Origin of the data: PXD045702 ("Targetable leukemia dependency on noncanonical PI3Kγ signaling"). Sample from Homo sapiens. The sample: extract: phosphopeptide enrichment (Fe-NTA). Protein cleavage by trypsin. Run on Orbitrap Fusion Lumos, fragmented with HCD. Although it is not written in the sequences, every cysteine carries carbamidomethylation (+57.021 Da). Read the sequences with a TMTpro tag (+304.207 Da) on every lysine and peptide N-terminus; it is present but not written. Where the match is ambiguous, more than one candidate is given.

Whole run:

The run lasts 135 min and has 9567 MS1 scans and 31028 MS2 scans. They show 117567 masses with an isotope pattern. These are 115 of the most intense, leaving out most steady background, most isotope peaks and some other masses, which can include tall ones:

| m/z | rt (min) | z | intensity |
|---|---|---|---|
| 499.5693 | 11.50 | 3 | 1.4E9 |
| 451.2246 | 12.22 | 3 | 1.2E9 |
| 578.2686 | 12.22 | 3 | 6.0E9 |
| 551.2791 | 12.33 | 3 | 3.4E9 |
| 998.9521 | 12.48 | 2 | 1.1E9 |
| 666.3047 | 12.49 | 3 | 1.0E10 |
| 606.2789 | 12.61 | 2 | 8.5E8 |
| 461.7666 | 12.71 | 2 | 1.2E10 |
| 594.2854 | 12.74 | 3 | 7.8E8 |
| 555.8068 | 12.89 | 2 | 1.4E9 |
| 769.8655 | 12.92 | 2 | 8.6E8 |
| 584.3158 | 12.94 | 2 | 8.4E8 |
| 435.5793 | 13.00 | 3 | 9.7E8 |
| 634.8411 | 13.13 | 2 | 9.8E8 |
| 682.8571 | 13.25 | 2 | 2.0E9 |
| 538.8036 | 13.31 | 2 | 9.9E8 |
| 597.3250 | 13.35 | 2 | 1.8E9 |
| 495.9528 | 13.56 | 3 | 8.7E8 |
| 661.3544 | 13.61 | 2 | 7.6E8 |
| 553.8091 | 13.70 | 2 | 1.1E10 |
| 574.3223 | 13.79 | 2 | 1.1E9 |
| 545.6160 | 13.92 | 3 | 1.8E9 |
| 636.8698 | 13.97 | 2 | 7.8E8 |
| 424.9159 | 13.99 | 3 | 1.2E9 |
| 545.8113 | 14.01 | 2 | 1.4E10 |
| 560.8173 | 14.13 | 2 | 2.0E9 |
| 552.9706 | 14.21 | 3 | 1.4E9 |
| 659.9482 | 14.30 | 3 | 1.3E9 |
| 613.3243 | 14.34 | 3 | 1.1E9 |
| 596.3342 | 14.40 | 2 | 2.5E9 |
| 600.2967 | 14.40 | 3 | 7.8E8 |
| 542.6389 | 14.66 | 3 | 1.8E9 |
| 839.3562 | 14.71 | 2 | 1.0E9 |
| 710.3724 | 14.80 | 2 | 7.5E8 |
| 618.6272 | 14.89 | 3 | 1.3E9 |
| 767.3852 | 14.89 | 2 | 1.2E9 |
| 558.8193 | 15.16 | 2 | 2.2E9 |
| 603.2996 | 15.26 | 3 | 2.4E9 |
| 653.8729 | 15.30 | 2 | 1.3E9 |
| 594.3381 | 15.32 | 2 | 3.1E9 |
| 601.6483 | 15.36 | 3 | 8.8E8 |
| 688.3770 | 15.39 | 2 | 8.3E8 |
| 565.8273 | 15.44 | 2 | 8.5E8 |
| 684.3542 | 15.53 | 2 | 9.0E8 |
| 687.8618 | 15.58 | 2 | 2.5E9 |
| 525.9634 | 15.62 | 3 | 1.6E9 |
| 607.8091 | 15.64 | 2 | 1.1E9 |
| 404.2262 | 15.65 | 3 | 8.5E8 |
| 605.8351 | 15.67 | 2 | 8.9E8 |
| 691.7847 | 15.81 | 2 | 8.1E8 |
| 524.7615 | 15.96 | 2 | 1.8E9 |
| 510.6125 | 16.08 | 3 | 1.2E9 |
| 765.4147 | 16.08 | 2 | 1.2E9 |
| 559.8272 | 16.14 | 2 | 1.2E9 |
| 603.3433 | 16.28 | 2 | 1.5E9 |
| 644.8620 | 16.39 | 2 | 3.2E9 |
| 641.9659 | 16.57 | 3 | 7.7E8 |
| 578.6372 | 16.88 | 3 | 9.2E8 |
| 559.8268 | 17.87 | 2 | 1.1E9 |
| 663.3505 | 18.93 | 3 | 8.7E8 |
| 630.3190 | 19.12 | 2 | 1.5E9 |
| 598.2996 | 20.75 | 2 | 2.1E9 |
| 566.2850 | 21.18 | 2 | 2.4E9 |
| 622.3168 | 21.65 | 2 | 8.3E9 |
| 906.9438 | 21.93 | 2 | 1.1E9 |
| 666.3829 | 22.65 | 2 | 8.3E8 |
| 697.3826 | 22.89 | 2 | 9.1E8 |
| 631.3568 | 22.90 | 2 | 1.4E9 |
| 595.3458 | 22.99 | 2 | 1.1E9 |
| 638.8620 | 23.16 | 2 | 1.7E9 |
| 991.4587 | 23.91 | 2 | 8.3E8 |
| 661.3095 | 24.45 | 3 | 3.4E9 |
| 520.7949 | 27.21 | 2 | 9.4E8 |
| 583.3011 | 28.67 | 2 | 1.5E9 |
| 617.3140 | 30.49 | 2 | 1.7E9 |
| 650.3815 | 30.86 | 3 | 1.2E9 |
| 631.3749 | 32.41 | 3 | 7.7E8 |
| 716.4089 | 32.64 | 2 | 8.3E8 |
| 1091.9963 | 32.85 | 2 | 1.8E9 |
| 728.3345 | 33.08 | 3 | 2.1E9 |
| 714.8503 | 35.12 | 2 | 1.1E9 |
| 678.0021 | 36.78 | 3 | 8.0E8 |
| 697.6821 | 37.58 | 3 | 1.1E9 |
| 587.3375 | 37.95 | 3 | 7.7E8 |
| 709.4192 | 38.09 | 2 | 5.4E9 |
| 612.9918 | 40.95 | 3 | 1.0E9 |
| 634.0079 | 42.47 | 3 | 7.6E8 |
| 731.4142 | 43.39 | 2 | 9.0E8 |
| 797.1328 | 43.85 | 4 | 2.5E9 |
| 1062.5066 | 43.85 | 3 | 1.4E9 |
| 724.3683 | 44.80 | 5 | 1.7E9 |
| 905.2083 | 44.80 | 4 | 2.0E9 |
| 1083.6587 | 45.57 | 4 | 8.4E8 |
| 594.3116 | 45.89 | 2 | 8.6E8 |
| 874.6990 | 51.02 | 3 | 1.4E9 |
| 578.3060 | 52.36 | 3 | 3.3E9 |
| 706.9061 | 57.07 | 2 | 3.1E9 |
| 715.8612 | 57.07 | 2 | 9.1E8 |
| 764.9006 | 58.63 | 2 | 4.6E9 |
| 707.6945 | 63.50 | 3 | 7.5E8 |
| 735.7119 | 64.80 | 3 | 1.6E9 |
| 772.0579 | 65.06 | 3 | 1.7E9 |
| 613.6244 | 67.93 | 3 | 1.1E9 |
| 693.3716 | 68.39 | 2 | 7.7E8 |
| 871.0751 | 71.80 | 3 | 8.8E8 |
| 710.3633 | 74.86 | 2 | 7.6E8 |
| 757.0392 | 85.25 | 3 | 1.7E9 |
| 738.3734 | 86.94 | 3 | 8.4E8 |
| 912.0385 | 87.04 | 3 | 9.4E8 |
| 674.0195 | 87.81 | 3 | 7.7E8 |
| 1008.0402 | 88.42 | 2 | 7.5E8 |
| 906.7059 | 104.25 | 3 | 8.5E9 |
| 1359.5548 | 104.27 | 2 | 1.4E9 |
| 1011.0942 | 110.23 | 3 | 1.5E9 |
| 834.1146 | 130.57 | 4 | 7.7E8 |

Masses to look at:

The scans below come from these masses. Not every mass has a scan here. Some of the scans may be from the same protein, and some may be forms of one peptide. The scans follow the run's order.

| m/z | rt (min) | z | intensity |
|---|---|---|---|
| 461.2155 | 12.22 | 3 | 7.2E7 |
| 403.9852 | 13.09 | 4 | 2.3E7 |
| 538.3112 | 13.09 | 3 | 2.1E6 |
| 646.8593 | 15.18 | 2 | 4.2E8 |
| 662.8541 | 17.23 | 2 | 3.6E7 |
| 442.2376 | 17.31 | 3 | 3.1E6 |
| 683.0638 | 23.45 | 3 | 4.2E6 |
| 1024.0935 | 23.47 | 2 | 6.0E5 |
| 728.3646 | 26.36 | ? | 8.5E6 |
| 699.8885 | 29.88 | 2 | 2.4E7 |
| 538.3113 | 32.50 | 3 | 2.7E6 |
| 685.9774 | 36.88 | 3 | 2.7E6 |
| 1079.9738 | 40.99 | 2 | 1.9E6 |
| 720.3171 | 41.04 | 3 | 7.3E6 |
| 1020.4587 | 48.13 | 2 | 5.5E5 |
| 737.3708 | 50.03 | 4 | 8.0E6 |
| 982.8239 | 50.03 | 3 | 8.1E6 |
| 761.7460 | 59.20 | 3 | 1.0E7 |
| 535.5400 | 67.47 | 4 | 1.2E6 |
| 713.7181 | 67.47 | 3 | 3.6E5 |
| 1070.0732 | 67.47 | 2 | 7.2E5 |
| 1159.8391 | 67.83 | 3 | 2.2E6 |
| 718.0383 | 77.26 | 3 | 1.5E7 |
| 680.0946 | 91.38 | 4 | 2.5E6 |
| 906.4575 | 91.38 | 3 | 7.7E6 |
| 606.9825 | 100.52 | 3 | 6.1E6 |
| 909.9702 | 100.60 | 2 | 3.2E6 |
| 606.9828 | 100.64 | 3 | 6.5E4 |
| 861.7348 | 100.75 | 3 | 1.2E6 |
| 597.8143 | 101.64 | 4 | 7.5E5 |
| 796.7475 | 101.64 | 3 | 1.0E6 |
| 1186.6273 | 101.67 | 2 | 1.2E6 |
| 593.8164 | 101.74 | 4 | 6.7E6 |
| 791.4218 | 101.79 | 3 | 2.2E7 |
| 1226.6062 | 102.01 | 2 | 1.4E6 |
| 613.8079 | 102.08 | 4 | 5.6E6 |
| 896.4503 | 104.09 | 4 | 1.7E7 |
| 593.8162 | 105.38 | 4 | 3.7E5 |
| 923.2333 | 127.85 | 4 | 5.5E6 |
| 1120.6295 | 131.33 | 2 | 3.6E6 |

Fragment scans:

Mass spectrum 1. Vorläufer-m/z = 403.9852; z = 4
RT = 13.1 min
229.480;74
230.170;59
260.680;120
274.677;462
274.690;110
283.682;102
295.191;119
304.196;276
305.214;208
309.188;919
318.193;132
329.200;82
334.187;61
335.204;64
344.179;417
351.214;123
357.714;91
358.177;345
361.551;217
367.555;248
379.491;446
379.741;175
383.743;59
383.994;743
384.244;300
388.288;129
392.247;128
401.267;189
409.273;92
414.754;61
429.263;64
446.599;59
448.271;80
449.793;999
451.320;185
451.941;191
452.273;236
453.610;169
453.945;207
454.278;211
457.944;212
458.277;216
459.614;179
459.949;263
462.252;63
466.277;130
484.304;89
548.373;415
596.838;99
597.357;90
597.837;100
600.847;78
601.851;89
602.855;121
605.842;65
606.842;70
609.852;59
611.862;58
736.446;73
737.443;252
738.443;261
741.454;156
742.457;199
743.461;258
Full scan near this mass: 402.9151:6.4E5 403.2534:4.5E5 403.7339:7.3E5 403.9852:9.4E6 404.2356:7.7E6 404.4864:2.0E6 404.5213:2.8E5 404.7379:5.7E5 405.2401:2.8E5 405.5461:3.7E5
Identified fragments: 449.793 is y(5)++; 309.188 is b(3)-H3PO4++; 274.677 is b(2)++; 379.491 is prec-H3PO4++++; 548.373 is y(2); 358.177 is b(3)++; 305.214 is whole tag; 401.267 is y(4)++; 451.320 is y(1); 379.741 is prec-H3PO4++++ isotope; 392.247 is b(1); 351.214 is int PPR; 274.690 is y(2)++; 357.714 is b(4)-H3PO4++; 484.304 is y(6)-H3PO4++
Sequences that fit:
- SRS[Phospho]PPRPK, high, 99%

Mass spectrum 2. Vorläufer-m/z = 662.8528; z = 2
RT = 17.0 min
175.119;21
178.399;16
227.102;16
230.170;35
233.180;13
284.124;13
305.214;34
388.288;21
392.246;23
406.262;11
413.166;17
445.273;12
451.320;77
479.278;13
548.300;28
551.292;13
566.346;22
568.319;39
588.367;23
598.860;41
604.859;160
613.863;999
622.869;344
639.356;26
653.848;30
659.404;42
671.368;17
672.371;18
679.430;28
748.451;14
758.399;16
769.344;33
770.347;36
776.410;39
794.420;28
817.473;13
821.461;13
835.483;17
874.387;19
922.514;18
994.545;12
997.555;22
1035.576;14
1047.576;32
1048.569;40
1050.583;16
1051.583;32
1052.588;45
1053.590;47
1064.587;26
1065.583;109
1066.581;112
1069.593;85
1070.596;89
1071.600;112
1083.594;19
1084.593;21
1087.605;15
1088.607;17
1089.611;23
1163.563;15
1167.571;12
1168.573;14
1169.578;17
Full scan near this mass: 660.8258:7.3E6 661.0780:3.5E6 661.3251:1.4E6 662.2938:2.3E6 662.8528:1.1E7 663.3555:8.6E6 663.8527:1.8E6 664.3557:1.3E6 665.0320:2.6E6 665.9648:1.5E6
Identified fragments: 613.863 is prec-H3PO4++; 1053.590 is b(8)-H3PO4 isotope; 1052.588 is b(8)-H3PO4; 659.404 is b(4)-H3PO4; 568.319 is y(5); 305.214 is whole tag; 653.848 is prec-H2O++; 639.356 is y(6); 588.367 is b(3)-H3PO4; 175.119 is y(1); 551.292 is y(5)-NH3; 821.461 is y(8)-H3PO4; 406.262 is b(1)
Sequences that fit:
- TLS[Phospho]APPAQR, fairly high, 95%

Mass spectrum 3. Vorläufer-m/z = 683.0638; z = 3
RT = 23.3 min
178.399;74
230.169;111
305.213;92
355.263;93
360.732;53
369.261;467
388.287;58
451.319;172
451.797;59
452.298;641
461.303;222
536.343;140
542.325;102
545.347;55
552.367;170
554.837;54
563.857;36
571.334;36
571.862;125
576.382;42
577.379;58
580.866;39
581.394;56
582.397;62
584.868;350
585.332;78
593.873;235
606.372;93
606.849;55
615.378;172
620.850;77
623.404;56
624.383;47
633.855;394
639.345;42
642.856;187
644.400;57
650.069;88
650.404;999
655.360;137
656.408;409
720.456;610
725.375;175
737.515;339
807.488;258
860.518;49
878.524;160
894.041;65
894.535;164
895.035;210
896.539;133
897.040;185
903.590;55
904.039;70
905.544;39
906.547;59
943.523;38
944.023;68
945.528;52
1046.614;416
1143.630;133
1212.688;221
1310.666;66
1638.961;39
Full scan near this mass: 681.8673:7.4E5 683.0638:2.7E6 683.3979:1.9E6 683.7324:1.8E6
Identified fragments: 650.404 is prec-H3PO4+++; 452.298 is b(3)-H3PO4++; 720.456 is y(4); 369.261 is b(1)++; 1046.614 is y(8); 737.515 is b(1); 807.488 is y(5); 1212.688 is y(10)-H3PO4; 451.319 is y(1); 615.378 is b(7)-H3PO4++; 552.367 is y(2); 878.524 is y(6); 536.343 is b(5)-H3PO4++; 655.360 is b(7)-H2O++; 571.862 is b(6)-H3PO4++; 606.372 is y(3)-NH3; 305.213 is whole tag; 585.332 is b(5)++; 620.850 is b(6)++; 1310.666 is y(10); 623.404 is y(3); 903.590 is b(3)-H3PO4; 606.849 is y(10)-H3PO4++; 360.732 is y(4)++; 860.518 is y(6)-H2O
Sequences that fit:
- KPS[Phospho]PAASPATK, high, 99%

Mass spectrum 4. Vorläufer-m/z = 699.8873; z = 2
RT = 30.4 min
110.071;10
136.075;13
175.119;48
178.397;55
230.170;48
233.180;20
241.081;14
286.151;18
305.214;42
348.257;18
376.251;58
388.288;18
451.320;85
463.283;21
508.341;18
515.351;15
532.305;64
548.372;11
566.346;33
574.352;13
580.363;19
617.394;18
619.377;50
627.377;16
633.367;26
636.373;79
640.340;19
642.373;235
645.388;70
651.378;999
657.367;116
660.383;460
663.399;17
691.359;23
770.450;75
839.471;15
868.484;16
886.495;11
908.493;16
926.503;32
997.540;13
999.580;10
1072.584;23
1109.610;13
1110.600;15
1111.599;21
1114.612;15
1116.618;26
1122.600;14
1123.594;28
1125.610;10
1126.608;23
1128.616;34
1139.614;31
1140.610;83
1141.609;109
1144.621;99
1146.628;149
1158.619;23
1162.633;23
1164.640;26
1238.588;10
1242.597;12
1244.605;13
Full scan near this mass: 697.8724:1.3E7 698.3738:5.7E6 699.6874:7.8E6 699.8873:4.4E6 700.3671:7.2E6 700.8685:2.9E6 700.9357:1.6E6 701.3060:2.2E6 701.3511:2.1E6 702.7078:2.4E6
Identified fragments: none
Sequences that fit: unassigned

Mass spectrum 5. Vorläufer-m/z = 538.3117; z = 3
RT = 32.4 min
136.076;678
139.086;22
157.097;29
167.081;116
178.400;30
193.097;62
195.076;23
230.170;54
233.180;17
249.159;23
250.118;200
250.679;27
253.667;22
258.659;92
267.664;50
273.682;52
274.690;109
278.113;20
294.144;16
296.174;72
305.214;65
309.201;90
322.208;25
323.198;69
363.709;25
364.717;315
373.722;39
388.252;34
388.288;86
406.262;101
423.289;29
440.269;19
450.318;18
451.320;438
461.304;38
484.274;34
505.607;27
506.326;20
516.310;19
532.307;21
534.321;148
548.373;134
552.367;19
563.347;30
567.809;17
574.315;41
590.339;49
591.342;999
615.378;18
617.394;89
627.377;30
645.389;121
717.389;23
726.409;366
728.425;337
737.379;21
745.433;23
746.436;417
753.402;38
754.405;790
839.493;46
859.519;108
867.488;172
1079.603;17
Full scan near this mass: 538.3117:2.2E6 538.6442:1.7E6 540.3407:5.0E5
Identified fragments: 591.342 is b(3); 754.405 is b(4); 136.076 is immonium Y; 451.320 is y(1); 746.436 is y(4); 726.409 is a(4); 728.425 is y(4)-H2O; 364.717 is y(4)-H2O++; 867.488 is b(5); 534.321 is b(2); 548.373 is y(2); 167.081 is int S[Dehydrated]P; 274.690 is y(2)++; 859.519 is y(5); 406.262 is b(1); 309.201 is y(3)++; 617.394 is y(3); 305.214 is whole tag; 839.493 is a(5); 574.315 is b(3)-NH3; 373.722 is y(4)++; 563.347 is a(3); 139.086 is int S[Dehydrated]P-CO; 737.379 is b(4)-NH3; 532.307 is prec-H2O+++; 506.326 is a(2); 516.310 is b(2)-H2O; 1079.603 is y(7)
Sequences that fit:
- TQGYLES[Dehydrated]PK, fairly high, 90%

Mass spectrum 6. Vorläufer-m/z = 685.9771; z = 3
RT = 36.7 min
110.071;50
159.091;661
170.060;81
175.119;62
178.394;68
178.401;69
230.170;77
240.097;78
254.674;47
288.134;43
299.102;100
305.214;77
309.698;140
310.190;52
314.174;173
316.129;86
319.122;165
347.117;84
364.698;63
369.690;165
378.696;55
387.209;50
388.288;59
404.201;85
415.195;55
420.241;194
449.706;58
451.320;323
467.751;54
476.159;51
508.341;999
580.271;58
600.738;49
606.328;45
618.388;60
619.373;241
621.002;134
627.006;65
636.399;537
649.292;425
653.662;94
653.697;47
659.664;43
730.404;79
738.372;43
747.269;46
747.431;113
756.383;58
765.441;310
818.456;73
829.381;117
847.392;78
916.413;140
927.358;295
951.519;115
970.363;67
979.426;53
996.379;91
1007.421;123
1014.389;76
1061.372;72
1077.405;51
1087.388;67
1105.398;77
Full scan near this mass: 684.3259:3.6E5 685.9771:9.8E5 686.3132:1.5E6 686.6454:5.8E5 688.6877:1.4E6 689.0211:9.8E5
Identified fragments: 508.341 is y(2); 159.091 is immonium W; 636.399 is y(3); 649.292 is b(3)-H3PO4; 451.320 is y(1); 765.441 is y(4); 927.358 is b(5)-H2O; 619.373 is y(3)-NH3; 420.241 is b(1); 319.122 is int CW-CO; 1007.421 is b(6)-H3PO4; 951.519 is y(5); 747.431 is y(4)-H2O; 316.129 is int WE; 347.117 is int CW; 847.392 is b(5)-H3PO4; 305.214 is whole tag; 1105.398 is b(6); 1087.388 is b(6)-H2O; 618.388 is y(3)-H2O; 580.271 is b(2); 467.751 is y(5)-NH3++; 310.190 is y(3)-NH3++; 476.159 is int CWE; 1077.405 is a(6); 254.674 is y(2)++; 747.269 is b(3); 288.134 is int WE-CO
Sequences that fit:
- DCS[Phospho]PTCWEQGK, high, 99%

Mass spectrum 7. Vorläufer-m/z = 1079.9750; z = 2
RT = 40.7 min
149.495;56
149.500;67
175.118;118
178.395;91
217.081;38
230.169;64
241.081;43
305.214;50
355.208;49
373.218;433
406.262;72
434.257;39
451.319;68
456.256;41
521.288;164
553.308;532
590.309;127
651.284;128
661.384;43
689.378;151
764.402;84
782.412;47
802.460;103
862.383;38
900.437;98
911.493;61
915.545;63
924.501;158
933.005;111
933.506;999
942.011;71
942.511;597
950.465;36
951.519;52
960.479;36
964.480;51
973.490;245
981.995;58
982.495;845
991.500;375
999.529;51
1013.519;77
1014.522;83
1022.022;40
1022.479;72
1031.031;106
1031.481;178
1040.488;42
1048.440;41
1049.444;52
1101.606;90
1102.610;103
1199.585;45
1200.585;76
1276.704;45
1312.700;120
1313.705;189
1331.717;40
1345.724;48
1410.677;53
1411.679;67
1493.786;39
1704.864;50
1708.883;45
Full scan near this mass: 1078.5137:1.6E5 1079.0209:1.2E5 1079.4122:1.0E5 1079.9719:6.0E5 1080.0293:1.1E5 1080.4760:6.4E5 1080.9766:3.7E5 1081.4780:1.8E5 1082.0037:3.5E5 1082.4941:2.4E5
Identified fragments: 553.308 is y(5)-H3PO4; 373.218 is y(3); 521.288 is b(2); 689.378 is b(4)-H3PO4; 651.284 is y(5); 590.309 is b(3)-H3PO4; 175.118 is y(1); 802.460 is b(5)-H3PO4; 1102.610 is b(8)-H3PO4 isotope; 900.437 is b(5); 1101.606 is b(8)-H3PO4; 1014.522 is b(6) isotope; 1013.519 is b(6); 406.262 is b(1); 1411.679 is b(10)-H3PO4 isotope; 915.545 is b(6)-H3PO4; 1410.677 is b(10)-H3PO4; 1049.444 is y(9)-H3PO4 isotope; 305.214 is whole tag; 355.208 is y(3)-H2O; 1199.585 is b(8); 1048.440 is y(9)-H3PO4; 456.256 is y(4)-H3PO4; 862.383 is y(7)-H3PO4
Sequences that fit:
- TDS[Phospho]VIIADQT[Phospho]PT[Phospho]PTR, high, 98%

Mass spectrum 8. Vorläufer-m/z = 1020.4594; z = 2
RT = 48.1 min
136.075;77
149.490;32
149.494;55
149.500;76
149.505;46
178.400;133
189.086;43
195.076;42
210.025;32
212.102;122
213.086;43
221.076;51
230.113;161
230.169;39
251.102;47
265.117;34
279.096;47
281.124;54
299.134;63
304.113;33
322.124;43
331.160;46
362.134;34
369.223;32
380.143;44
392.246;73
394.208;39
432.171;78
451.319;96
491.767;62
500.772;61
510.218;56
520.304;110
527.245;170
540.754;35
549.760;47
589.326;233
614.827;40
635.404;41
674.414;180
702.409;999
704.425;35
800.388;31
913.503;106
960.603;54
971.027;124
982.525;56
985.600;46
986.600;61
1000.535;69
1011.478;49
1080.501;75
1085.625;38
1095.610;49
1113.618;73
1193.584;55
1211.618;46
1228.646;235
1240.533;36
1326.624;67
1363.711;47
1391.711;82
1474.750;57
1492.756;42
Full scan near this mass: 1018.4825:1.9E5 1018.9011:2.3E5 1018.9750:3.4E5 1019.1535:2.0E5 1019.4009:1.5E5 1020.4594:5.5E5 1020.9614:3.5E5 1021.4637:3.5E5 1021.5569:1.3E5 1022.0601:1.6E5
Identified fragments: 702.409 is b(4)-H3PO4; 1228.646 is b(9)-H3PO4; 589.326 is b(3)-H3PO4; 527.245 is int PNSLD; 230.113 is int TQ; 212.102 is int PN; 520.304 is b(2); 913.503 is b(6)-H3PO4; 1391.711 is b(10)-H3PO4; 432.171 is y(4)-H2O; 136.075 is immonium Y; 1080.501 is b(7)-H2O; 392.246 is b(1); 1113.618 is b(8)-H3PO4; 1000.535 is b(7)-H3PO4; 1326.624 is b(9); 299.134 is int PNS; 1193.584 is b(8)-H2O; 281.124 is int PNS-H2O; 221.076 is y(2); 1011.478 is b(6); 251.102 is int DY-CO; 279.096 is int DY; 331.160 is int TQT; 380.143 is int DYT; 189.086 is int TS; 322.124 is y(3); 1492.756 is b(11)-H3PO4; 1240.533 is y(11); 265.117 is int YT; 362.134 is int DYT-H2O; 304.113 is y(3)-H2O; 800.388 is b(4)
Sequences that fit:
- SQS[Phospho]LPNSLDYTQTSD, high, 99%

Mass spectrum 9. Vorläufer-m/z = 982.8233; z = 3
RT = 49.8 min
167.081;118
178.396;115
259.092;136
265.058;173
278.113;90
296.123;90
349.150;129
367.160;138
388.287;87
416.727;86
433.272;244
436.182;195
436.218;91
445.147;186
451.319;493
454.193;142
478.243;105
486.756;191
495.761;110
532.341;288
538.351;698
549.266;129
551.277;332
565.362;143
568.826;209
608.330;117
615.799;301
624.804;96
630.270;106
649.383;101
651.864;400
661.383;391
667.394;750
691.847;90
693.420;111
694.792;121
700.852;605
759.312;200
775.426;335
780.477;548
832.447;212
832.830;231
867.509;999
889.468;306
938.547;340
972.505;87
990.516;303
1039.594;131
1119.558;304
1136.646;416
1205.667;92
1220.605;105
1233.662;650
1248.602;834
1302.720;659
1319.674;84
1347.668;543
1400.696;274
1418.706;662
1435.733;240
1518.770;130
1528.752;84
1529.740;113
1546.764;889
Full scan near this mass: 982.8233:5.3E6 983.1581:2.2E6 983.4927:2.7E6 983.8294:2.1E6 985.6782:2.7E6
Identified fragments: 867.509 is y(5); 1546.764 is b(12); 1248.602 is b(9); 667.394 is y(3); 538.351 is y(2); 1418.706 is b(11); 1302.720 is y(10)-H3PO4; 700.852 is y(10)++; 780.477 is y(4); 1347.668 is b(10); 451.319 is y(1); 1136.646 is y(8); 651.864 is y(10)-H3PO4++; 661.383 is b(3); 938.547 is y(6); 775.426 is b(4); 889.468 is b(6); 1119.558 is b(8); 990.516 is b(7); 532.341 is b(2); 1400.696 is y(10); 433.272 is b(1); 832.447 is b(5); 568.826 is y(8)++; 265.058 is int PS[Phospho]; 259.092 is int EE; 1039.594 is y(7); 1518.770 is a(12); 1529.740 is b(12)-NH3; 1220.605 is a(9); 649.383 is y(3)-H2O; 1205.667 is y(9)-H3PO4; 691.847 is y(10)-H2O++; 972.505 is b(7)-H2O; 1319.674 is a(10); 1528.752 is y(11)
Sequences that fit:
- QVENGGTEEVAQPS[Phospho]PTASLESK, high, 99%

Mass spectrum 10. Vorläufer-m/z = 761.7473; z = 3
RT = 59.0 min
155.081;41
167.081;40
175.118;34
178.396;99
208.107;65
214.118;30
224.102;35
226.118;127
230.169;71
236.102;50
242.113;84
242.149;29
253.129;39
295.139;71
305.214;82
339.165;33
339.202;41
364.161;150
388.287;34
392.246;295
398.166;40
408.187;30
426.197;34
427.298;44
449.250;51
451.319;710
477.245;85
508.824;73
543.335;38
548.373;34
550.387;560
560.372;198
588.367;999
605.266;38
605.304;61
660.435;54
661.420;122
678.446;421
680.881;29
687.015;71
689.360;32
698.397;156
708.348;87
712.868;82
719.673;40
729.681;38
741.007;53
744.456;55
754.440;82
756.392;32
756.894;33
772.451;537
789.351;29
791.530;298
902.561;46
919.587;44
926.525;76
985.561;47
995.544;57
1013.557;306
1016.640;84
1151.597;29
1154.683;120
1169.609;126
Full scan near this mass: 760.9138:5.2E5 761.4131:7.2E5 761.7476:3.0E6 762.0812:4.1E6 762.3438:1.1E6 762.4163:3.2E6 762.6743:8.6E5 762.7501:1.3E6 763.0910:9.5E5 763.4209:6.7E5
Identified fragments: 588.367 is b(3); 451.319 is y(1); 550.387 is y(2); 772.451 is b(5); 678.446 is y(3); 1013.557 is b(8); 791.530 is y(4); 392.246 is b(1); 560.372 is a(3); 226.118 is int PQ; 1169.609 is b(10)-H3PO4; 661.420 is y(3)-NH3; 1016.640 is y(6); 242.113 is int SPG; 754.440 is b(5)-H2O; 305.214 is whole tag; 926.525 is b(7); 508.824 is y(6)++; 995.544 is b(8)-H2O; 744.456 is a(5); 660.435 is y(3)-H2O; 985.561 is a(8); 902.561 is y(5)-NH3; 919.587 is y(5); 155.081 is int PG; 339.202 is int PQL; 543.335 is y(7)-H3PO4++; 224.102 is int SPG-H2O; 426.197 is int PSPGS; 339.165 is int PSPG; 756.894 is y(11)++ isotope; 756.392 is y(11)++; 242.149 is int QL
Sequences that fit:
- SPVPSPGSSS[Phospho]PQLQVK, fairly high, 95%

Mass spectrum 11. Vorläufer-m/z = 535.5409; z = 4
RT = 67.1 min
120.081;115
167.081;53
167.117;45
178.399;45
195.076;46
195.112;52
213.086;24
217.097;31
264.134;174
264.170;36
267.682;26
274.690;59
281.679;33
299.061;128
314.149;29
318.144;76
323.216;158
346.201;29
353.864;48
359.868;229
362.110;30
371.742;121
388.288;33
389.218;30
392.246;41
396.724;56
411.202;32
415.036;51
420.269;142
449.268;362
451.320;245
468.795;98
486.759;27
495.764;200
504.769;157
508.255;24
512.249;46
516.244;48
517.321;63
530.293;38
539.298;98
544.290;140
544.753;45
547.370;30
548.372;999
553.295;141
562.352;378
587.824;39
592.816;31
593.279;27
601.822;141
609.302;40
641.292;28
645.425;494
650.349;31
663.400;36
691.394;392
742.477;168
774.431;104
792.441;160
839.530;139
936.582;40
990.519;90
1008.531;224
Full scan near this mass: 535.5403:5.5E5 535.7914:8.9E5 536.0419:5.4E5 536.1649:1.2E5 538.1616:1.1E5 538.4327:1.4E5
Identified fragments: 548.372 is y(2); 645.425 is y(3); 691.394 is b(4); 562.352 is b(3); 449.268 is b(2); 451.320 is y(1); 1008.531 is b(7)-H3PO4; 742.477 is y(4); 792.441 is b(5); 323.216 is y(3)++; 420.269 is y(5)++; 839.530 is y(5); 371.742 is y(4)++; 120.081 is immonium F; 774.431 is b(5)-H2O; 468.795 is y(6)++; 517.321 is y(7)++; 274.690 is y(2)++; 195.112 is int PP; 167.117 is int PP-CO; 392.246 is b(1); 936.582 is y(6); 663.400 is a(4); 389.218 is int PPPP; 362.110 is int S[Phospho]PP
Sequences that fit:
- SGIETFS[Phospho]PPPPPPK, high, 99%

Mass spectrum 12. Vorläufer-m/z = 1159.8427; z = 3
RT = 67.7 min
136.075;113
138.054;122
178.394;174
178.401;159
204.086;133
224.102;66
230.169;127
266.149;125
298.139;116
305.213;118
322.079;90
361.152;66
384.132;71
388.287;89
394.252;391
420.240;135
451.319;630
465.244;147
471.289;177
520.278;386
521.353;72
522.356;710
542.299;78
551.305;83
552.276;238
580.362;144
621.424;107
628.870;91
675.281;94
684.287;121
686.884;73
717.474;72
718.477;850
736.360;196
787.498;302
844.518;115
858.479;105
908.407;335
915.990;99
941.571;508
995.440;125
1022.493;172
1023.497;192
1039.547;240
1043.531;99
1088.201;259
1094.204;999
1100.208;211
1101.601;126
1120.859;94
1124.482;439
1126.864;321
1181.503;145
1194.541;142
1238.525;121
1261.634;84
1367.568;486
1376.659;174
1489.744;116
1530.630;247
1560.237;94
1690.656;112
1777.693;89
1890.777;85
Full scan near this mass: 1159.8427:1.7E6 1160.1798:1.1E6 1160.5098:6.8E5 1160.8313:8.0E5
Identified fragments: 718.477 is y(4); 522.356 is y(2); 451.319 is y(1); 941.571 is y(7)-H3PO4; 1367.568 is b(11); 1124.482 is b(8); 394.252 is y(5)-H3PO4++; 520.278 is y(7)++; 908.407 is b(6); 787.498 is y(5)-H3PO4; 1530.630 is b(12); 1039.547 is y(7); 552.276 is b(2); 736.360 is b(4); 471.289 is y(7)-H3PO4++; 1376.659 is y(10)-H3PO4; 465.244 is b(1); 1181.503 is b(9); 1101.601 is y(8)-H3PO4; 995.440 is b(7); 1238.525 is b(10); 305.213 is whole tag; 1489.744 is y(11)-H3PO4; 844.518 is y(6)-H3PO4; 136.075 is immonium Y; 1690.656 is b(13); 621.424 is y(3); 322.079 is int PGS[Phospho]; 1777.693 is b(14); 1890.777 is b(15); 1261.634 is y(9)-H3PO4; 551.305 is y(8)-H3PO4++; 361.152 is int CSI
Sequences that fit:
- CSPSGDSEGGEYCSILDCCPGS[Phospho]PVAK, high, 99%

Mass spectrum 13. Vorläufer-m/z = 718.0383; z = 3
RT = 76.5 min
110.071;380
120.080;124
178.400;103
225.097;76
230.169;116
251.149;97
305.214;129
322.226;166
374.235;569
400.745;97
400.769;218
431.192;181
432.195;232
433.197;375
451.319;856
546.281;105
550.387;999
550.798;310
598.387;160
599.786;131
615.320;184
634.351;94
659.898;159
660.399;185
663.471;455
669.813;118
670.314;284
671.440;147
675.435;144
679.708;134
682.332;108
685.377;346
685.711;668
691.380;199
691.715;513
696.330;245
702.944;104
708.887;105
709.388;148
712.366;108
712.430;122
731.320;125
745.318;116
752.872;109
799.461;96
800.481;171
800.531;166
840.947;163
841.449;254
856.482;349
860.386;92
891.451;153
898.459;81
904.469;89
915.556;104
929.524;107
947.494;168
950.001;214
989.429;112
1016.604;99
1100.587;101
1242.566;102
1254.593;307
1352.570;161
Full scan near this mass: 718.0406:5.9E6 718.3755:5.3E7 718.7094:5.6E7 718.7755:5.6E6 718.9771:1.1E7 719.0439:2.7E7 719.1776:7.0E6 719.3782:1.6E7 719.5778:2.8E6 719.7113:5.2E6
Identified fragments: 550.387 is y(2); 451.319 is y(1); 685.711 is prec-H3PO4+++ isotope; 663.471 is y(3); 110.071 is immonium H; 685.377 is prec-H3PO4+++; 1254.593 is b(8)-H3PO4; 841.449 is y(11)++ isotope; 696.330 is b(9)-H3PO4++; 400.769 is y(4)++; 800.531 is y(4); 840.947 is y(11)++; 1352.570 is b(8); 891.451 is b(5)-H3PO4; 305.214 is whole tag; 120.080 is immonium F; 745.318 is b(9)++; 989.429 is b(5); 752.872 is b(10)-H3PO4++; 712.366 is prec-NH3+++; 915.556 is y(5); 1016.604 is y(6); 251.149 is int HL; 634.351 is b(3)-H3PO4; 860.386 is b(4)
Sequences that fit:
- S[Phospho]PYQEFTDHLVK, high, 99%

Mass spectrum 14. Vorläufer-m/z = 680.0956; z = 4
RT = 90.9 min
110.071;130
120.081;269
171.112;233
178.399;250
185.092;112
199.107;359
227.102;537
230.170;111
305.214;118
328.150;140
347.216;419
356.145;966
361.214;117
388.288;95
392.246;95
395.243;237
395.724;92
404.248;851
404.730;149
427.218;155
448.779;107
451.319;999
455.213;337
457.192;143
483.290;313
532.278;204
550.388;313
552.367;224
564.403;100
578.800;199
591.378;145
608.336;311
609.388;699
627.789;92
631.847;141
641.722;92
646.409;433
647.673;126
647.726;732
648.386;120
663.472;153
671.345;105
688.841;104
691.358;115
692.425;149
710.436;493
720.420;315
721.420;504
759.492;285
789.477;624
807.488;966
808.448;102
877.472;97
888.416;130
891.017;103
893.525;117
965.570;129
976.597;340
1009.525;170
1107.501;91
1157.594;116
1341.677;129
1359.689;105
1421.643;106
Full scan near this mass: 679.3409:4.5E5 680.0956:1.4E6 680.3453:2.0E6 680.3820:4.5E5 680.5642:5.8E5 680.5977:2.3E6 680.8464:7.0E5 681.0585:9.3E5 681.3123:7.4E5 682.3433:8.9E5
Identified fragments: 451.319 is y(1); 356.145 is int PEE; 807.488 is y(5); 404.248 is y(5)++; 609.388 is y(3); 789.477 is y(5)-H2O; 227.102 is int PE; 721.420 is b(4)-H3PO4; 710.436 is y(4); 199.107 is int TP; 455.213 is int PEEV; 608.336 is b(3)-H3PO4; 120.081 is immonium F; 395.243 is y(5)-H2O++; 171.112 is int TP-CO; 552.367 is y(2); 1009.525 is b(7)-H3PO4; 427.218 is int EVPT; 692.425 is y(4)-H2O; 591.378 is y(3)-H2O; 457.192 is int TPEE; 328.150 is int TPE; 888.416 is b(5)-H2O; 305.214 is whole tag; 808.448 is b(5)-H3PO4; 392.246 is b(1); 1107.501 is b(7)
Sequences that fit:
- SFS[Phospho]LSSNFTTPEEVPTGTK, fairly high, 95%

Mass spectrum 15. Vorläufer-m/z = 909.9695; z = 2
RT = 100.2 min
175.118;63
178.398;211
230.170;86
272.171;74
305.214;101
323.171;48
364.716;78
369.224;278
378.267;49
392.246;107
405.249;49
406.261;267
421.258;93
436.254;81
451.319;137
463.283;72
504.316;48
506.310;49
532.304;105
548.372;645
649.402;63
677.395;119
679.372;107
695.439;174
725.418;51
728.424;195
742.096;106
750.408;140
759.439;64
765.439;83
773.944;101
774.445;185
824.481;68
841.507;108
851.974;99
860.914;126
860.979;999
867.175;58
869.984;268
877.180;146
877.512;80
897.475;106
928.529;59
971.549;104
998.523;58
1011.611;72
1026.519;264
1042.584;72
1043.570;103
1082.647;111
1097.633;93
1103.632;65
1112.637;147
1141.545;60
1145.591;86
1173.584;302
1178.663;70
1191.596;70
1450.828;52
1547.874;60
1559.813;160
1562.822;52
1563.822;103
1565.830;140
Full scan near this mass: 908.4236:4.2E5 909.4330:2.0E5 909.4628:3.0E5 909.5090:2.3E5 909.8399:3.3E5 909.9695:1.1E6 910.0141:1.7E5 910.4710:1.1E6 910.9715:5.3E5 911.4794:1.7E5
Identified fragments: 860.979 is prec-H3PO4++; 548.372 is y(2); 1173.584 is b(8)-H3PO4; 1026.519 is b(7)-H3PO4; 695.439 is y(3); 750.408 is b(5)-H3PO4; 451.319 is y(1); 679.372 is b(4)-H3PO4; 392.246 is b(1); 897.475 is b(6)-H3PO4; 532.304 is b(3)-H3PO4; 971.549 is y(5); 305.214 is whole tag; 463.283 is b(2); 1042.584 is y(6); 824.481 is y(4)
Sequences that fit:
- SAS[Phospho]FAFEFPK, high, 99%

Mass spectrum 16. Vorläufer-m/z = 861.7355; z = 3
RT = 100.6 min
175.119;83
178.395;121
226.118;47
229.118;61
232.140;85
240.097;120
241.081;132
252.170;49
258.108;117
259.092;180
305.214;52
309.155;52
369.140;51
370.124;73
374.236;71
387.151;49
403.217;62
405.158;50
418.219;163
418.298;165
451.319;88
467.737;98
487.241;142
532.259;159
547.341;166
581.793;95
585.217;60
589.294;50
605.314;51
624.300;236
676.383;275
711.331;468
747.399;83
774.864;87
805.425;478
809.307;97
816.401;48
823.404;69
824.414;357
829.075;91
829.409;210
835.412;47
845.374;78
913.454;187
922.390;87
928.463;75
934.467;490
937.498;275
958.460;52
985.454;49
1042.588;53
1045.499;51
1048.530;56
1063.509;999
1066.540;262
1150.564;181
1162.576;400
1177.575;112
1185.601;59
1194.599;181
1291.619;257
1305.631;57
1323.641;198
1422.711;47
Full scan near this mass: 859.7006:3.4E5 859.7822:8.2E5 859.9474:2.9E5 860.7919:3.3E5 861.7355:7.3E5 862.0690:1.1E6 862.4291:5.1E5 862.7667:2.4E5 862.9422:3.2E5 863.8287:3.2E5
Identified fragments: 1063.509 is b(6); 934.467 is b(5); 805.425 is b(4); 711.331 is y(6)-H3PO4; 1162.576 is b(7); 824.414 is y(7)-H3PO4; 676.383 is b(3); 937.498 is y(8)-H3PO4; 1066.540 is y(9)-H3PO4; 1291.619 is b(8); 624.300 is y(5)-H3PO4; 829.409 is prec-H3PO4+++ isotope; 1323.641 is y(11)-H3PO4; 1194.599 is y(10)-H3PO4; 259.092 is int EE; 547.341 is b(2); 418.298 is b(1); 418.219 is y(3); 487.241 is y(4)-H3PO4; 241.081 is int EE-H2O; 240.097 is int EQ-H2O; 258.108 is int EQ; 809.307 is y(6); 829.075 is prec-H3PO4+++; 922.390 is y(7); 232.140 is y(2); 175.119 is y(1); 229.118 is int EV; 585.217 is y(4); 305.214 is whole tag; 1045.499 is b(6)-H2O; 369.140 is int EQE-H2O; 405.158 is y(6)++; 387.151 is int EQE; 1422.711 is y(12)-H3PO4
Sequences that fit:
- IEEEEEVEQELLSHS[Phospho]WGR, high, 99%

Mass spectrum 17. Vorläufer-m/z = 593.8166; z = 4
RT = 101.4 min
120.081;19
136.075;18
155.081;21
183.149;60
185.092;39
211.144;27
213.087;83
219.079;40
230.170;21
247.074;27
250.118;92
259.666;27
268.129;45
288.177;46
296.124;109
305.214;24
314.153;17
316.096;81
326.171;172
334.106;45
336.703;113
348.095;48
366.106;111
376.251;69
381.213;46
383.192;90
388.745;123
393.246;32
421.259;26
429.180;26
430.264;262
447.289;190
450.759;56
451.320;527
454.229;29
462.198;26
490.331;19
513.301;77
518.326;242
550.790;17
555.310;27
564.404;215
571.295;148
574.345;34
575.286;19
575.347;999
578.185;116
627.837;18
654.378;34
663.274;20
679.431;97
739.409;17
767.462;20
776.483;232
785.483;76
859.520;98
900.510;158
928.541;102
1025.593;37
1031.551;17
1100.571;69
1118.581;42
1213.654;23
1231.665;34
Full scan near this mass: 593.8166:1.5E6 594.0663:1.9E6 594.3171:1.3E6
Identified fragments: 575.347 is b(4); 451.320 is y(1); 430.264 is y(5)-H3PO4++; 518.326 is b(3); 776.483 is y(4); 564.404 is y(2); 447.289 is b(2); 326.171 is int PLD; 900.510 is b(7); 571.295 is y(7)++; 388.745 is y(4)++; 578.185 is int PST[Phospho]PD; 366.106 is int PST[Phospho]; 859.520 is y(5)-H3PO4; 679.431 is y(3); 383.192 is int GPLD; 213.087 is int PD; 316.096 is int DMS-H2O; 785.483 is b(6); 1100.571 is b(9)-H2O; 376.251 is b(1); 183.149 is int PL-CO; 348.095 is int PST[Phospho]-H2O; 334.106 is int DMS; 1118.581 is b(9); 219.079 is int MS; 185.092 is int PS; 1231.665 is b(10); 211.144 is int PL; 247.074 is int DM; 305.214 is whole tag; 1213.654 is b(10)-H2O; 155.081 is int GP; 490.331 is a(3); 627.837 is y(8)++; 1031.551 is b(8)
Sequences that fit:
- AAAGPLDMSLPST[Phospho]PDIK, fairly high, 95%

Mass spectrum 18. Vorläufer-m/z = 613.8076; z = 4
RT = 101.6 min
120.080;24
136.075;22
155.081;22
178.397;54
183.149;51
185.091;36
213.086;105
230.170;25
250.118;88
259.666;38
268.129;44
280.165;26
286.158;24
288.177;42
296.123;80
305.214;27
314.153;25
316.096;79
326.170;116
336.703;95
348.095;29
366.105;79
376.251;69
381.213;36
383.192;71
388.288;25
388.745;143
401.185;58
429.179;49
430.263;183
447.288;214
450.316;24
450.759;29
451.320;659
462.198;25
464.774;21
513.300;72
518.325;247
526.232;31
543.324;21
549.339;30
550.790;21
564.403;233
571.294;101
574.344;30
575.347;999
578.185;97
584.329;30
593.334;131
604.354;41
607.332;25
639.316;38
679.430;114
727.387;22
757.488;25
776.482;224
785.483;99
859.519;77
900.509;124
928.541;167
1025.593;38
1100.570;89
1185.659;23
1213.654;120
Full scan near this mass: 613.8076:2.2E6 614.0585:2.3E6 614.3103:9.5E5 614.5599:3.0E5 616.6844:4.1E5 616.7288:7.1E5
Compared with scan 17, the neutral mass is about 79.96 Da heavier. Recurring here: that scan's b(6), b(7), y(1), y(2), y(3), y(4), y(4)++ and y(7)++.
Identified fragments: 575.347 is b(4); 451.320 is y(1); 518.325 is b(3); 564.403 is y(2); 776.482 is y(4); 447.288 is b(2); 430.263 is y(5)-H3PO4++; 388.745 is y(4)++; 900.509 is b(7); 1213.654 is b(10)-H3PO4; 326.170 is int PLD; 679.430 is y(3); 213.086 is int PD; 571.294 is y(7)++; 785.483 is b(6); 578.185 is int PST[Phospho]PD; 1100.570 is b(9)-H3PO4; 366.105 is int PST[Phospho]; 859.519 is y(5)-H3PO4; 383.192 is int GPLD; 376.251 is b(1); 185.091 is int PS; 348.095 is int PST[Phospho]-H2O; 305.214 is whole tag; 757.488 is a(6); 155.081 is int GP
Sequences that fit:
- AAAGPLDMS[Phospho]LPST[Phospho]PDIK, fairly high, 95%

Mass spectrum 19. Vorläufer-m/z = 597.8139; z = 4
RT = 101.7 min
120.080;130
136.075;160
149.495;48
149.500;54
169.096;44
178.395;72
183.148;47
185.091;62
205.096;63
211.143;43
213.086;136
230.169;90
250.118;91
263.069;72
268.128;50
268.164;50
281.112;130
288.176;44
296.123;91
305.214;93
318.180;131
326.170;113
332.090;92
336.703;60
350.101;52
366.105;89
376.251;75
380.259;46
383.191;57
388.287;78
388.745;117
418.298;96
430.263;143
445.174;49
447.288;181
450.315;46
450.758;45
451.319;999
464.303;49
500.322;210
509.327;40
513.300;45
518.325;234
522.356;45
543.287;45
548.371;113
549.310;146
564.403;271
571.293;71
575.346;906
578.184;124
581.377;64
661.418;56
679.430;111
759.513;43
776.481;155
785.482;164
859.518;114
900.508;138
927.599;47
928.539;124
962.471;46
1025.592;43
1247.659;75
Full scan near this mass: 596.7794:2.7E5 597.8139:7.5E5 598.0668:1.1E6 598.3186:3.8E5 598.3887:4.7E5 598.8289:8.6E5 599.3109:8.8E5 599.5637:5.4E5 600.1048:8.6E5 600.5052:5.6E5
Relative to scan 17, the neutral mass is about 15.99 Da heavier. Recurring here: that scan's b(6), b(7), y(1), y(2), y(3), y(4), y(4)++ and y(7)++. Shifted by that mass: scan 17's b(10) to 1247.659.
Identified fragments: 451.319 is y(1); 575.346 is b(4); 564.403 is y(2); 518.325 is b(3); 447.288 is b(2); 785.482 is b(6); 776.481 is y(4); 430.263 is y(5)-H3PO4++; 900.508 is b(7); 213.086 is int PD; 578.184 is int PST[Phospho]PD; 388.745 is y(4)++; 859.518 is y(5)-H3PO4; 326.170 is int PLD; 679.430 is y(3); 305.214 is whole tag; 332.090 is int DM[Oxidation]S-H2O; 366.105 is int PST[Phospho]; 376.251 is b(1); 1247.659 is b(10); 263.069 is int DM[Oxidation]; 571.293 is y(7)++; 185.091 is int PS; 383.191 is int GPLD; 661.418 is y(3)-H2O; 350.101 is int DM[Oxidation]S; 268.164 is int GPL; 183.148 is int PL-CO; 962.471 is y(15)-H2O++; 211.143 is int PL
Sequences that fit:
- AAAGPLDM[Oxidation]SLPST[Phospho]PDIK, fairly high, 95%

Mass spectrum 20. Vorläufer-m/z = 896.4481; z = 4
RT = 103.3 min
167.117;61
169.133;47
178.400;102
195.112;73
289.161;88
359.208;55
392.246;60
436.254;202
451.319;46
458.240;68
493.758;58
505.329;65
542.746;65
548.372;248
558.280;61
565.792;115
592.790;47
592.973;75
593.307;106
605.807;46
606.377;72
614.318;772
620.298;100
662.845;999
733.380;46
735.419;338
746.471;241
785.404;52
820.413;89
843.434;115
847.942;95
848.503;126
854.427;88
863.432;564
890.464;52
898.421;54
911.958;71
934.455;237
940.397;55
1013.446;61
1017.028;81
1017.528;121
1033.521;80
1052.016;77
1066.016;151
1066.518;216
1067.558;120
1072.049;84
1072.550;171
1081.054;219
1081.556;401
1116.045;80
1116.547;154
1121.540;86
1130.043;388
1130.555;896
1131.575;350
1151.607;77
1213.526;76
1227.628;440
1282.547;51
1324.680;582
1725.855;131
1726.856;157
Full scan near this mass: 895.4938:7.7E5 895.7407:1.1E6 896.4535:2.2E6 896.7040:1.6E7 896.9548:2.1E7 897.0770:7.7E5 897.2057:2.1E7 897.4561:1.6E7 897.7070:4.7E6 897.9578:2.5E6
Identified fragments: 662.845 is y(12)++; 614.318 is y(11)++; 1324.680 is y(12); 863.432 is b(13)-H3PO4++; 1227.628 is y(11); 1081.556 is b(17)-H3PO4++ isotope; 1130.043 is b(17)++; 735.419 is b(4); 934.455 is y(8); 1081.054 is b(17)-H3PO4++; 1066.518 is b(16)++ isotope; 436.254 is int PPLQ; 1726.856 is b(13)-H3PO4 isotope; 1066.016 is b(16)++; 1725.855 is b(13)-H3PO4; 848.503 is b(5); 1017.528 is b(16)-H3PO4++ isotope; 565.792 is y(10)++; 620.298 is y(5); 820.413 is y(7); 289.161 is y(2); 1121.540 is b(17)-NH3++; 1017.028 is b(16)-H3PO4++; 1033.521 is y(9); 1151.607 is b(8); 195.112 is int PP; 606.377 is b(3); 911.958 is b(14)-H3PO4++; 505.329 is b(2); 167.117 is int PP-CO; 392.246 is b(1); 785.404 is b(11)++; 605.807 is y(11)-NH3++; 733.380 is y(6)
Sequences that fit:
- SLTEISTDFDRSS[Phospho]PPLQPPPVNSLTTENR, medium, 65%
- SLTEISTDFDRS[Phospho]SPPLQPPPVNSLTTENR, very low, 25%
- SLTEIS[Phospho]TDFDRSSPPLQPPPVNSLTTENR, very low, 5%
Too few site-determining ions to place the modification firmly.

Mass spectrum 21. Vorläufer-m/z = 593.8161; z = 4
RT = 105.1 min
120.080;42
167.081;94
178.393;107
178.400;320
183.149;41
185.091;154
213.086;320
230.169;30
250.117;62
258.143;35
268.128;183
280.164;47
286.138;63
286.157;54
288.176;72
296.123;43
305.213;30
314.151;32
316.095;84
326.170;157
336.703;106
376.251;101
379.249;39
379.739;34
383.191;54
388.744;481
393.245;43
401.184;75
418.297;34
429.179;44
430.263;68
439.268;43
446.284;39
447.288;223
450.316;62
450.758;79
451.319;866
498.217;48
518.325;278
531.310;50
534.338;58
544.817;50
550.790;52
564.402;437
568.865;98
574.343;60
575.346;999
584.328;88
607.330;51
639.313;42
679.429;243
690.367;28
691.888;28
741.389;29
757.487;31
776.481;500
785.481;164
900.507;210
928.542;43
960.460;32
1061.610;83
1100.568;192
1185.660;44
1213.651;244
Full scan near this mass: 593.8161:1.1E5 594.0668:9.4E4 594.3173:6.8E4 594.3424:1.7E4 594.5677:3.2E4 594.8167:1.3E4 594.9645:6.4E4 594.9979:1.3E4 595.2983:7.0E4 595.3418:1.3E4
The same precursor as scan 17, but 4 min later. A modification may sit on another residue here, which would move the fragments between the two sites. Recurring here: that scan's b(4), b(6), b(7), y(1), y(2), y(3), y(4) and y(4)++.
Identified fragments: 575.346 is b(4); 451.319 is y(1); 776.481 is y(4); 388.744 is y(4)++; 564.402 is y(2); 213.086 is int PD; 518.325 is b(3); 1213.651 is b(10)-H3PO4; 679.429 is y(3); 447.288 is b(2); 900.507 is b(7); 1100.568 is b(9)-H3PO4; 268.128 is int PST-H2O; 785.481 is b(6); 326.170 is int PLD; 185.091 is int PS; 376.251 is b(1); 167.081 is int PS-H2O; 1061.610 is y(7); 430.263 is y(5)-H2O++; 286.138 is int PST; 383.191 is int GPLD; 531.310 is y(7)++; 498.217 is int PSTPD; 439.268 is y(5)++; 379.739 is y(4)-H2O++; 757.487 is a(6); 305.213 is whole tag
Sequences that fit:
- AAAGPLDMS[Phospho]LPSTPDIK, high, 99%

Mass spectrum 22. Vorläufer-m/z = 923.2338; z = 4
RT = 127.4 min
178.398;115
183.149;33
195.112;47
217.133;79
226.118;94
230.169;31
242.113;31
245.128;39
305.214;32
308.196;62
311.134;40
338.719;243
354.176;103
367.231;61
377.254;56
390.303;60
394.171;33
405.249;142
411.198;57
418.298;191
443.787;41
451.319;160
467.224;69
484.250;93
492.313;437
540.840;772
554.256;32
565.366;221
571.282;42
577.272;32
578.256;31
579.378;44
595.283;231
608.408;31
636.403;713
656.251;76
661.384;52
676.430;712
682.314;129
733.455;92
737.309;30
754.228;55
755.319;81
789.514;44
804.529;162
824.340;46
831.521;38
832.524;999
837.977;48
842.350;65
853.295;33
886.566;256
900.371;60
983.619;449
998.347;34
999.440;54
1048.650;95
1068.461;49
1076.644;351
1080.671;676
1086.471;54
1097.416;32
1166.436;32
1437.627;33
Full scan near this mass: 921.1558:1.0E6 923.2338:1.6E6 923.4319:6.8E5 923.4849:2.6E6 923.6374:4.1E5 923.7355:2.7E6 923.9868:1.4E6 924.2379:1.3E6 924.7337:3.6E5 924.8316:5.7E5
Identified fragments: 832.524 is b(5); 540.840 is y(7)++; 636.403 is b(3); 676.430 is y(3); 1080.671 is y(7); 983.619 is y(6); 492.313 is y(6)++; 1076.644 is b(7); 886.566 is y(5); 338.719 is y(3)++; 595.283 is int PSGPQQ; 565.366 is b(2); 418.298 is b(1); 804.529 is a(5); 451.319 is y(1); 405.249 is int PPPL; 354.176 is int PQQ; 1048.650 is a(7); 226.118 is int PQ; 733.455 is b(4); 217.133 is int PF-CO; 467.224 is int PSGPQ; 308.196 is int PPL; 390.303 is a(1); 411.198 is int GPQQ; 837.977 is y(13)++; 195.112 is int PP; 579.378 is y(2); 789.514 is y(4); 443.787 is y(5)++; 245.128 is int PF; 305.214 is whole tag; 608.408 is a(3); 242.113 is int PSG
Sequences that fit:
- LFAPVPFPSGSTEDVS[Phospho]PSGPQQPPPLPQK, low, 55%
- LFAPVPFPSGS[Phospho]TEDVSPSGPQQPPPLPQK, very low, 15%
- LFAPVPFPS[Phospho]GSTEDVSPSGPQQPPPLPQK, very low, 15%
- LFAPVPFPSGST[Phospho]EDVSPSGPQQPPPLPQK, very low, 5%
Too few site-determining ions to place the modification firmly.

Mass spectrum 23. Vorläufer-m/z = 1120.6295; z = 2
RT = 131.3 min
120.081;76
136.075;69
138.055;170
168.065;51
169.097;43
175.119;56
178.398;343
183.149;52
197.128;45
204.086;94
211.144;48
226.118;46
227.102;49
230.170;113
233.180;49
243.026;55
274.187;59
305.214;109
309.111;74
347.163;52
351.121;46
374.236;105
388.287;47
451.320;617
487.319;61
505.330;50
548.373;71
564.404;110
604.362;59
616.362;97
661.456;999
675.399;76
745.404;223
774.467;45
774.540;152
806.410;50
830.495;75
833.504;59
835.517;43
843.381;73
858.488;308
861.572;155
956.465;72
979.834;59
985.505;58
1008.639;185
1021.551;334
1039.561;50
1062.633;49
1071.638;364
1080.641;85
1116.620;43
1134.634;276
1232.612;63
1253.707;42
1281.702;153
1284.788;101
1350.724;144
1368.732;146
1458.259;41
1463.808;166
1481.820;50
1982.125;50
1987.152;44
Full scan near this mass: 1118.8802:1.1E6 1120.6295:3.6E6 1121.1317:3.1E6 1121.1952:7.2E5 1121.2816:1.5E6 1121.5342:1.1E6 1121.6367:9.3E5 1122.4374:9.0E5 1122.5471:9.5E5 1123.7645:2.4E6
Identified fragments: 661.456 is y(3); 451.320 is y(1); 1071.638 is prec-H3PO4++; 1021.551 is b(6)-H3PO4; 858.488 is b(5)-H3PO4; 1134.634 is b(7)-H3PO4; 745.404 is b(4)-H3PO4; 1008.639 is y(6); 861.572 is y(5); 1281.702 is b(8)-H3PO4; 774.540 is y(4); 1368.732 is b(9)-H3PO4; 564.404 is y(2); 305.214 is whole tag; 1284.788 is y(8); 616.362 is b(3)-H3PO4; 120.081 is immonium F; 843.381 is b(4); 956.465 is b(5); 136.075 is immonium Y; 1232.612 is b(7); 487.319 is b(2)-H3PO4; 183.149 is int LP-CO; 1481.820 is b(10)-H3PO4; 211.144 is int LP
Sequences that fit:
- S[Phospho]LEEIYLFSLPIK, high, 99%

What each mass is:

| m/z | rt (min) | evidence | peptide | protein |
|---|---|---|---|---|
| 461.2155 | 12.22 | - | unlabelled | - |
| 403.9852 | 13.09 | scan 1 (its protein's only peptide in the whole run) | SRS[Phospho]PPRPK | CACTIN (rests on one peptide) |
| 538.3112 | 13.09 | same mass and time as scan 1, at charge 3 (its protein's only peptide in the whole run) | SRS[Phospho]PPRPK | CACTIN (rests on one peptide) |
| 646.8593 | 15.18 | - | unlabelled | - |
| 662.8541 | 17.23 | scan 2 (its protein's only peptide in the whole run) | TLS[Phospho]APPAQR | PRICKLE3 (rests on one peptide) |
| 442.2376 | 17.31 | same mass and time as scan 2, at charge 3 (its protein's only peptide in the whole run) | TLS[Phospho]APPAQR | PRICKLE3 (rests on one peptide) |
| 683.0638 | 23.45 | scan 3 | KPS[Phospho]PAASPATK | MICALL1 |
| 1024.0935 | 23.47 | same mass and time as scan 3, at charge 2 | KPS[Phospho]PAASPATK | MICALL1 |
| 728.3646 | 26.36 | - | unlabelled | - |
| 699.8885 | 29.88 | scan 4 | unlabelled | - |
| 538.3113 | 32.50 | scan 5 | TQGYLES[Dehydrated]PK | ATF7 |
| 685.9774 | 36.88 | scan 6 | DCS[Phospho]PTCWEQGK | PRAG1 |
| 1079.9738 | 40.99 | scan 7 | TDS[Phospho]VIIADQT[Phospho]PT[Phospho]PTR | ATF7 |
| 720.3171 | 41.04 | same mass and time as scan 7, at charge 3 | TDS[Phospho]VIIADQT[Phospho]PT[Phospho]PTR | ATF7 |
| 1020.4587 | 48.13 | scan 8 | SQS[Phospho]LPNSLDYTQTSD | RMDN3 |
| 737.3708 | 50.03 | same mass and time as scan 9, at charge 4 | QVENGGTEEVAQPS[Phospho]PTASLESK | MICALL1 |
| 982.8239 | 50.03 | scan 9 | QVENGGTEEVAQPS[Phospho]PTASLESK | MICALL1 |
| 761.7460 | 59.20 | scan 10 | SPVPSPGSSS[Phospho]PQLQVK | MICALL1 |
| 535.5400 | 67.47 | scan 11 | SGIETFS[Phospho]PPPPPPK | PRAG1 |
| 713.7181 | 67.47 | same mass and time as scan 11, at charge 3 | SGIETFS[Phospho]PPPPPPK | PRAG1 |
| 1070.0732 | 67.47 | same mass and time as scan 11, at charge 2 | SGIETFS[Phospho]PPPPPPK | PRAG1 |
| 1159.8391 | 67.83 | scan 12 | CSPSGDSEGGEYCSILDCCPGS[Phospho]PVAK | PRAG1 |
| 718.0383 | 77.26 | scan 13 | S[Phospho]PYQEFTDHLVK | RPS2 |
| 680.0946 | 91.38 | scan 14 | SFS[Phospho]LSSNFTTPEEVPTGTK | ZKSCAN1 |
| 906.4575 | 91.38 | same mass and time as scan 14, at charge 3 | SFS[Phospho]LSSNFTTPEEVPTGTK | ZKSCAN1 |
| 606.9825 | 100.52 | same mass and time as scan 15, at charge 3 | SAS[Phospho]FAFEFPK | PRAG1 |
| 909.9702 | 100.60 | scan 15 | SAS[Phospho]FAFEFPK | PRAG1 |
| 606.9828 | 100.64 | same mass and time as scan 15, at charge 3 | SAS[Phospho]FAFEFPK | PRAG1 |
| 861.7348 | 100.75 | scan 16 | IEEEEEVEQELLSHS[Phospho]WGR | PRAG1 |
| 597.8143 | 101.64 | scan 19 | AAAGPLDM[Oxidation]SLPST[Phospho]PDIK | ATF7 |
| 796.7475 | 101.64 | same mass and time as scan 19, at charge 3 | AAAGPLDM[Oxidation]SLPST[Phospho]PDIK | ATF7 |
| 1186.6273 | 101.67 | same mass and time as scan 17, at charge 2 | AAAGPLDMSLPST[Phospho]PDIK | ATF7 |
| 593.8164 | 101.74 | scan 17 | AAAGPLDMSLPST[Phospho]PDIK | ATF7 |
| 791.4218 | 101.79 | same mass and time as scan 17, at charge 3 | AAAGPLDMSLPST[Phospho]PDIK | ATF7 |
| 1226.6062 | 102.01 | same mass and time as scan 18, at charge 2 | AAAGPLDMS[Phospho]LPST[Phospho]PDIK | ATF7 |
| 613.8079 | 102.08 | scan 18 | AAAGPLDMS[Phospho]LPST[Phospho]PDIK | ATF7 |
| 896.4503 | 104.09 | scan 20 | SLTEISTDFDRSS[Phospho]PPLQPPPVNSLTTENR (site uncertain) | CYLD |
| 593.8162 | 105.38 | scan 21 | AAAGPLDMS[Phospho]LPSTPDIK | ATF7 |
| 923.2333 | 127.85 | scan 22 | LFAPVPFPSGSTEDVS[Phospho]PSGPQQPPPLPQK (site uncertain) | PRAG1 |
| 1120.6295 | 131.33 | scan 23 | S[Phospho]LEEIYLFSLPIK | RPS2 |

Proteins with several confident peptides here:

- Scans 3, 9 and 10: 3 peptides of MICAL-like protein 1 (MICALL1, Q8N3F8). These scans cover residues 401-422, 612-627 and 638-648 of its 863 residues.
- Scans 5, 7, 17, 18, 19 and 21: 3 peptides of Cyclic AMP-dependent transcription factor ATF-7 (ATF7, P17544). These scans cover residues 42-56, 89-105 and 407-415 of its 483 residues.
- Scans 6, 11, 12, 15, 16 and 22: 6 peptides of Inactive tyrosine-protein kinase PRAG1 (PRAG1, Q86YV5). These scans cover residues 242-267, 283-293, 639-656, 694-703, 706-719 and 790-818 of its 1406 residues.
- Scans 13 and 23: 2 peptides of Small ribosomal subunit protein uS5 (RPS2, P15880). These scans cover residues 77-89 and 264-275 of its 293 residues.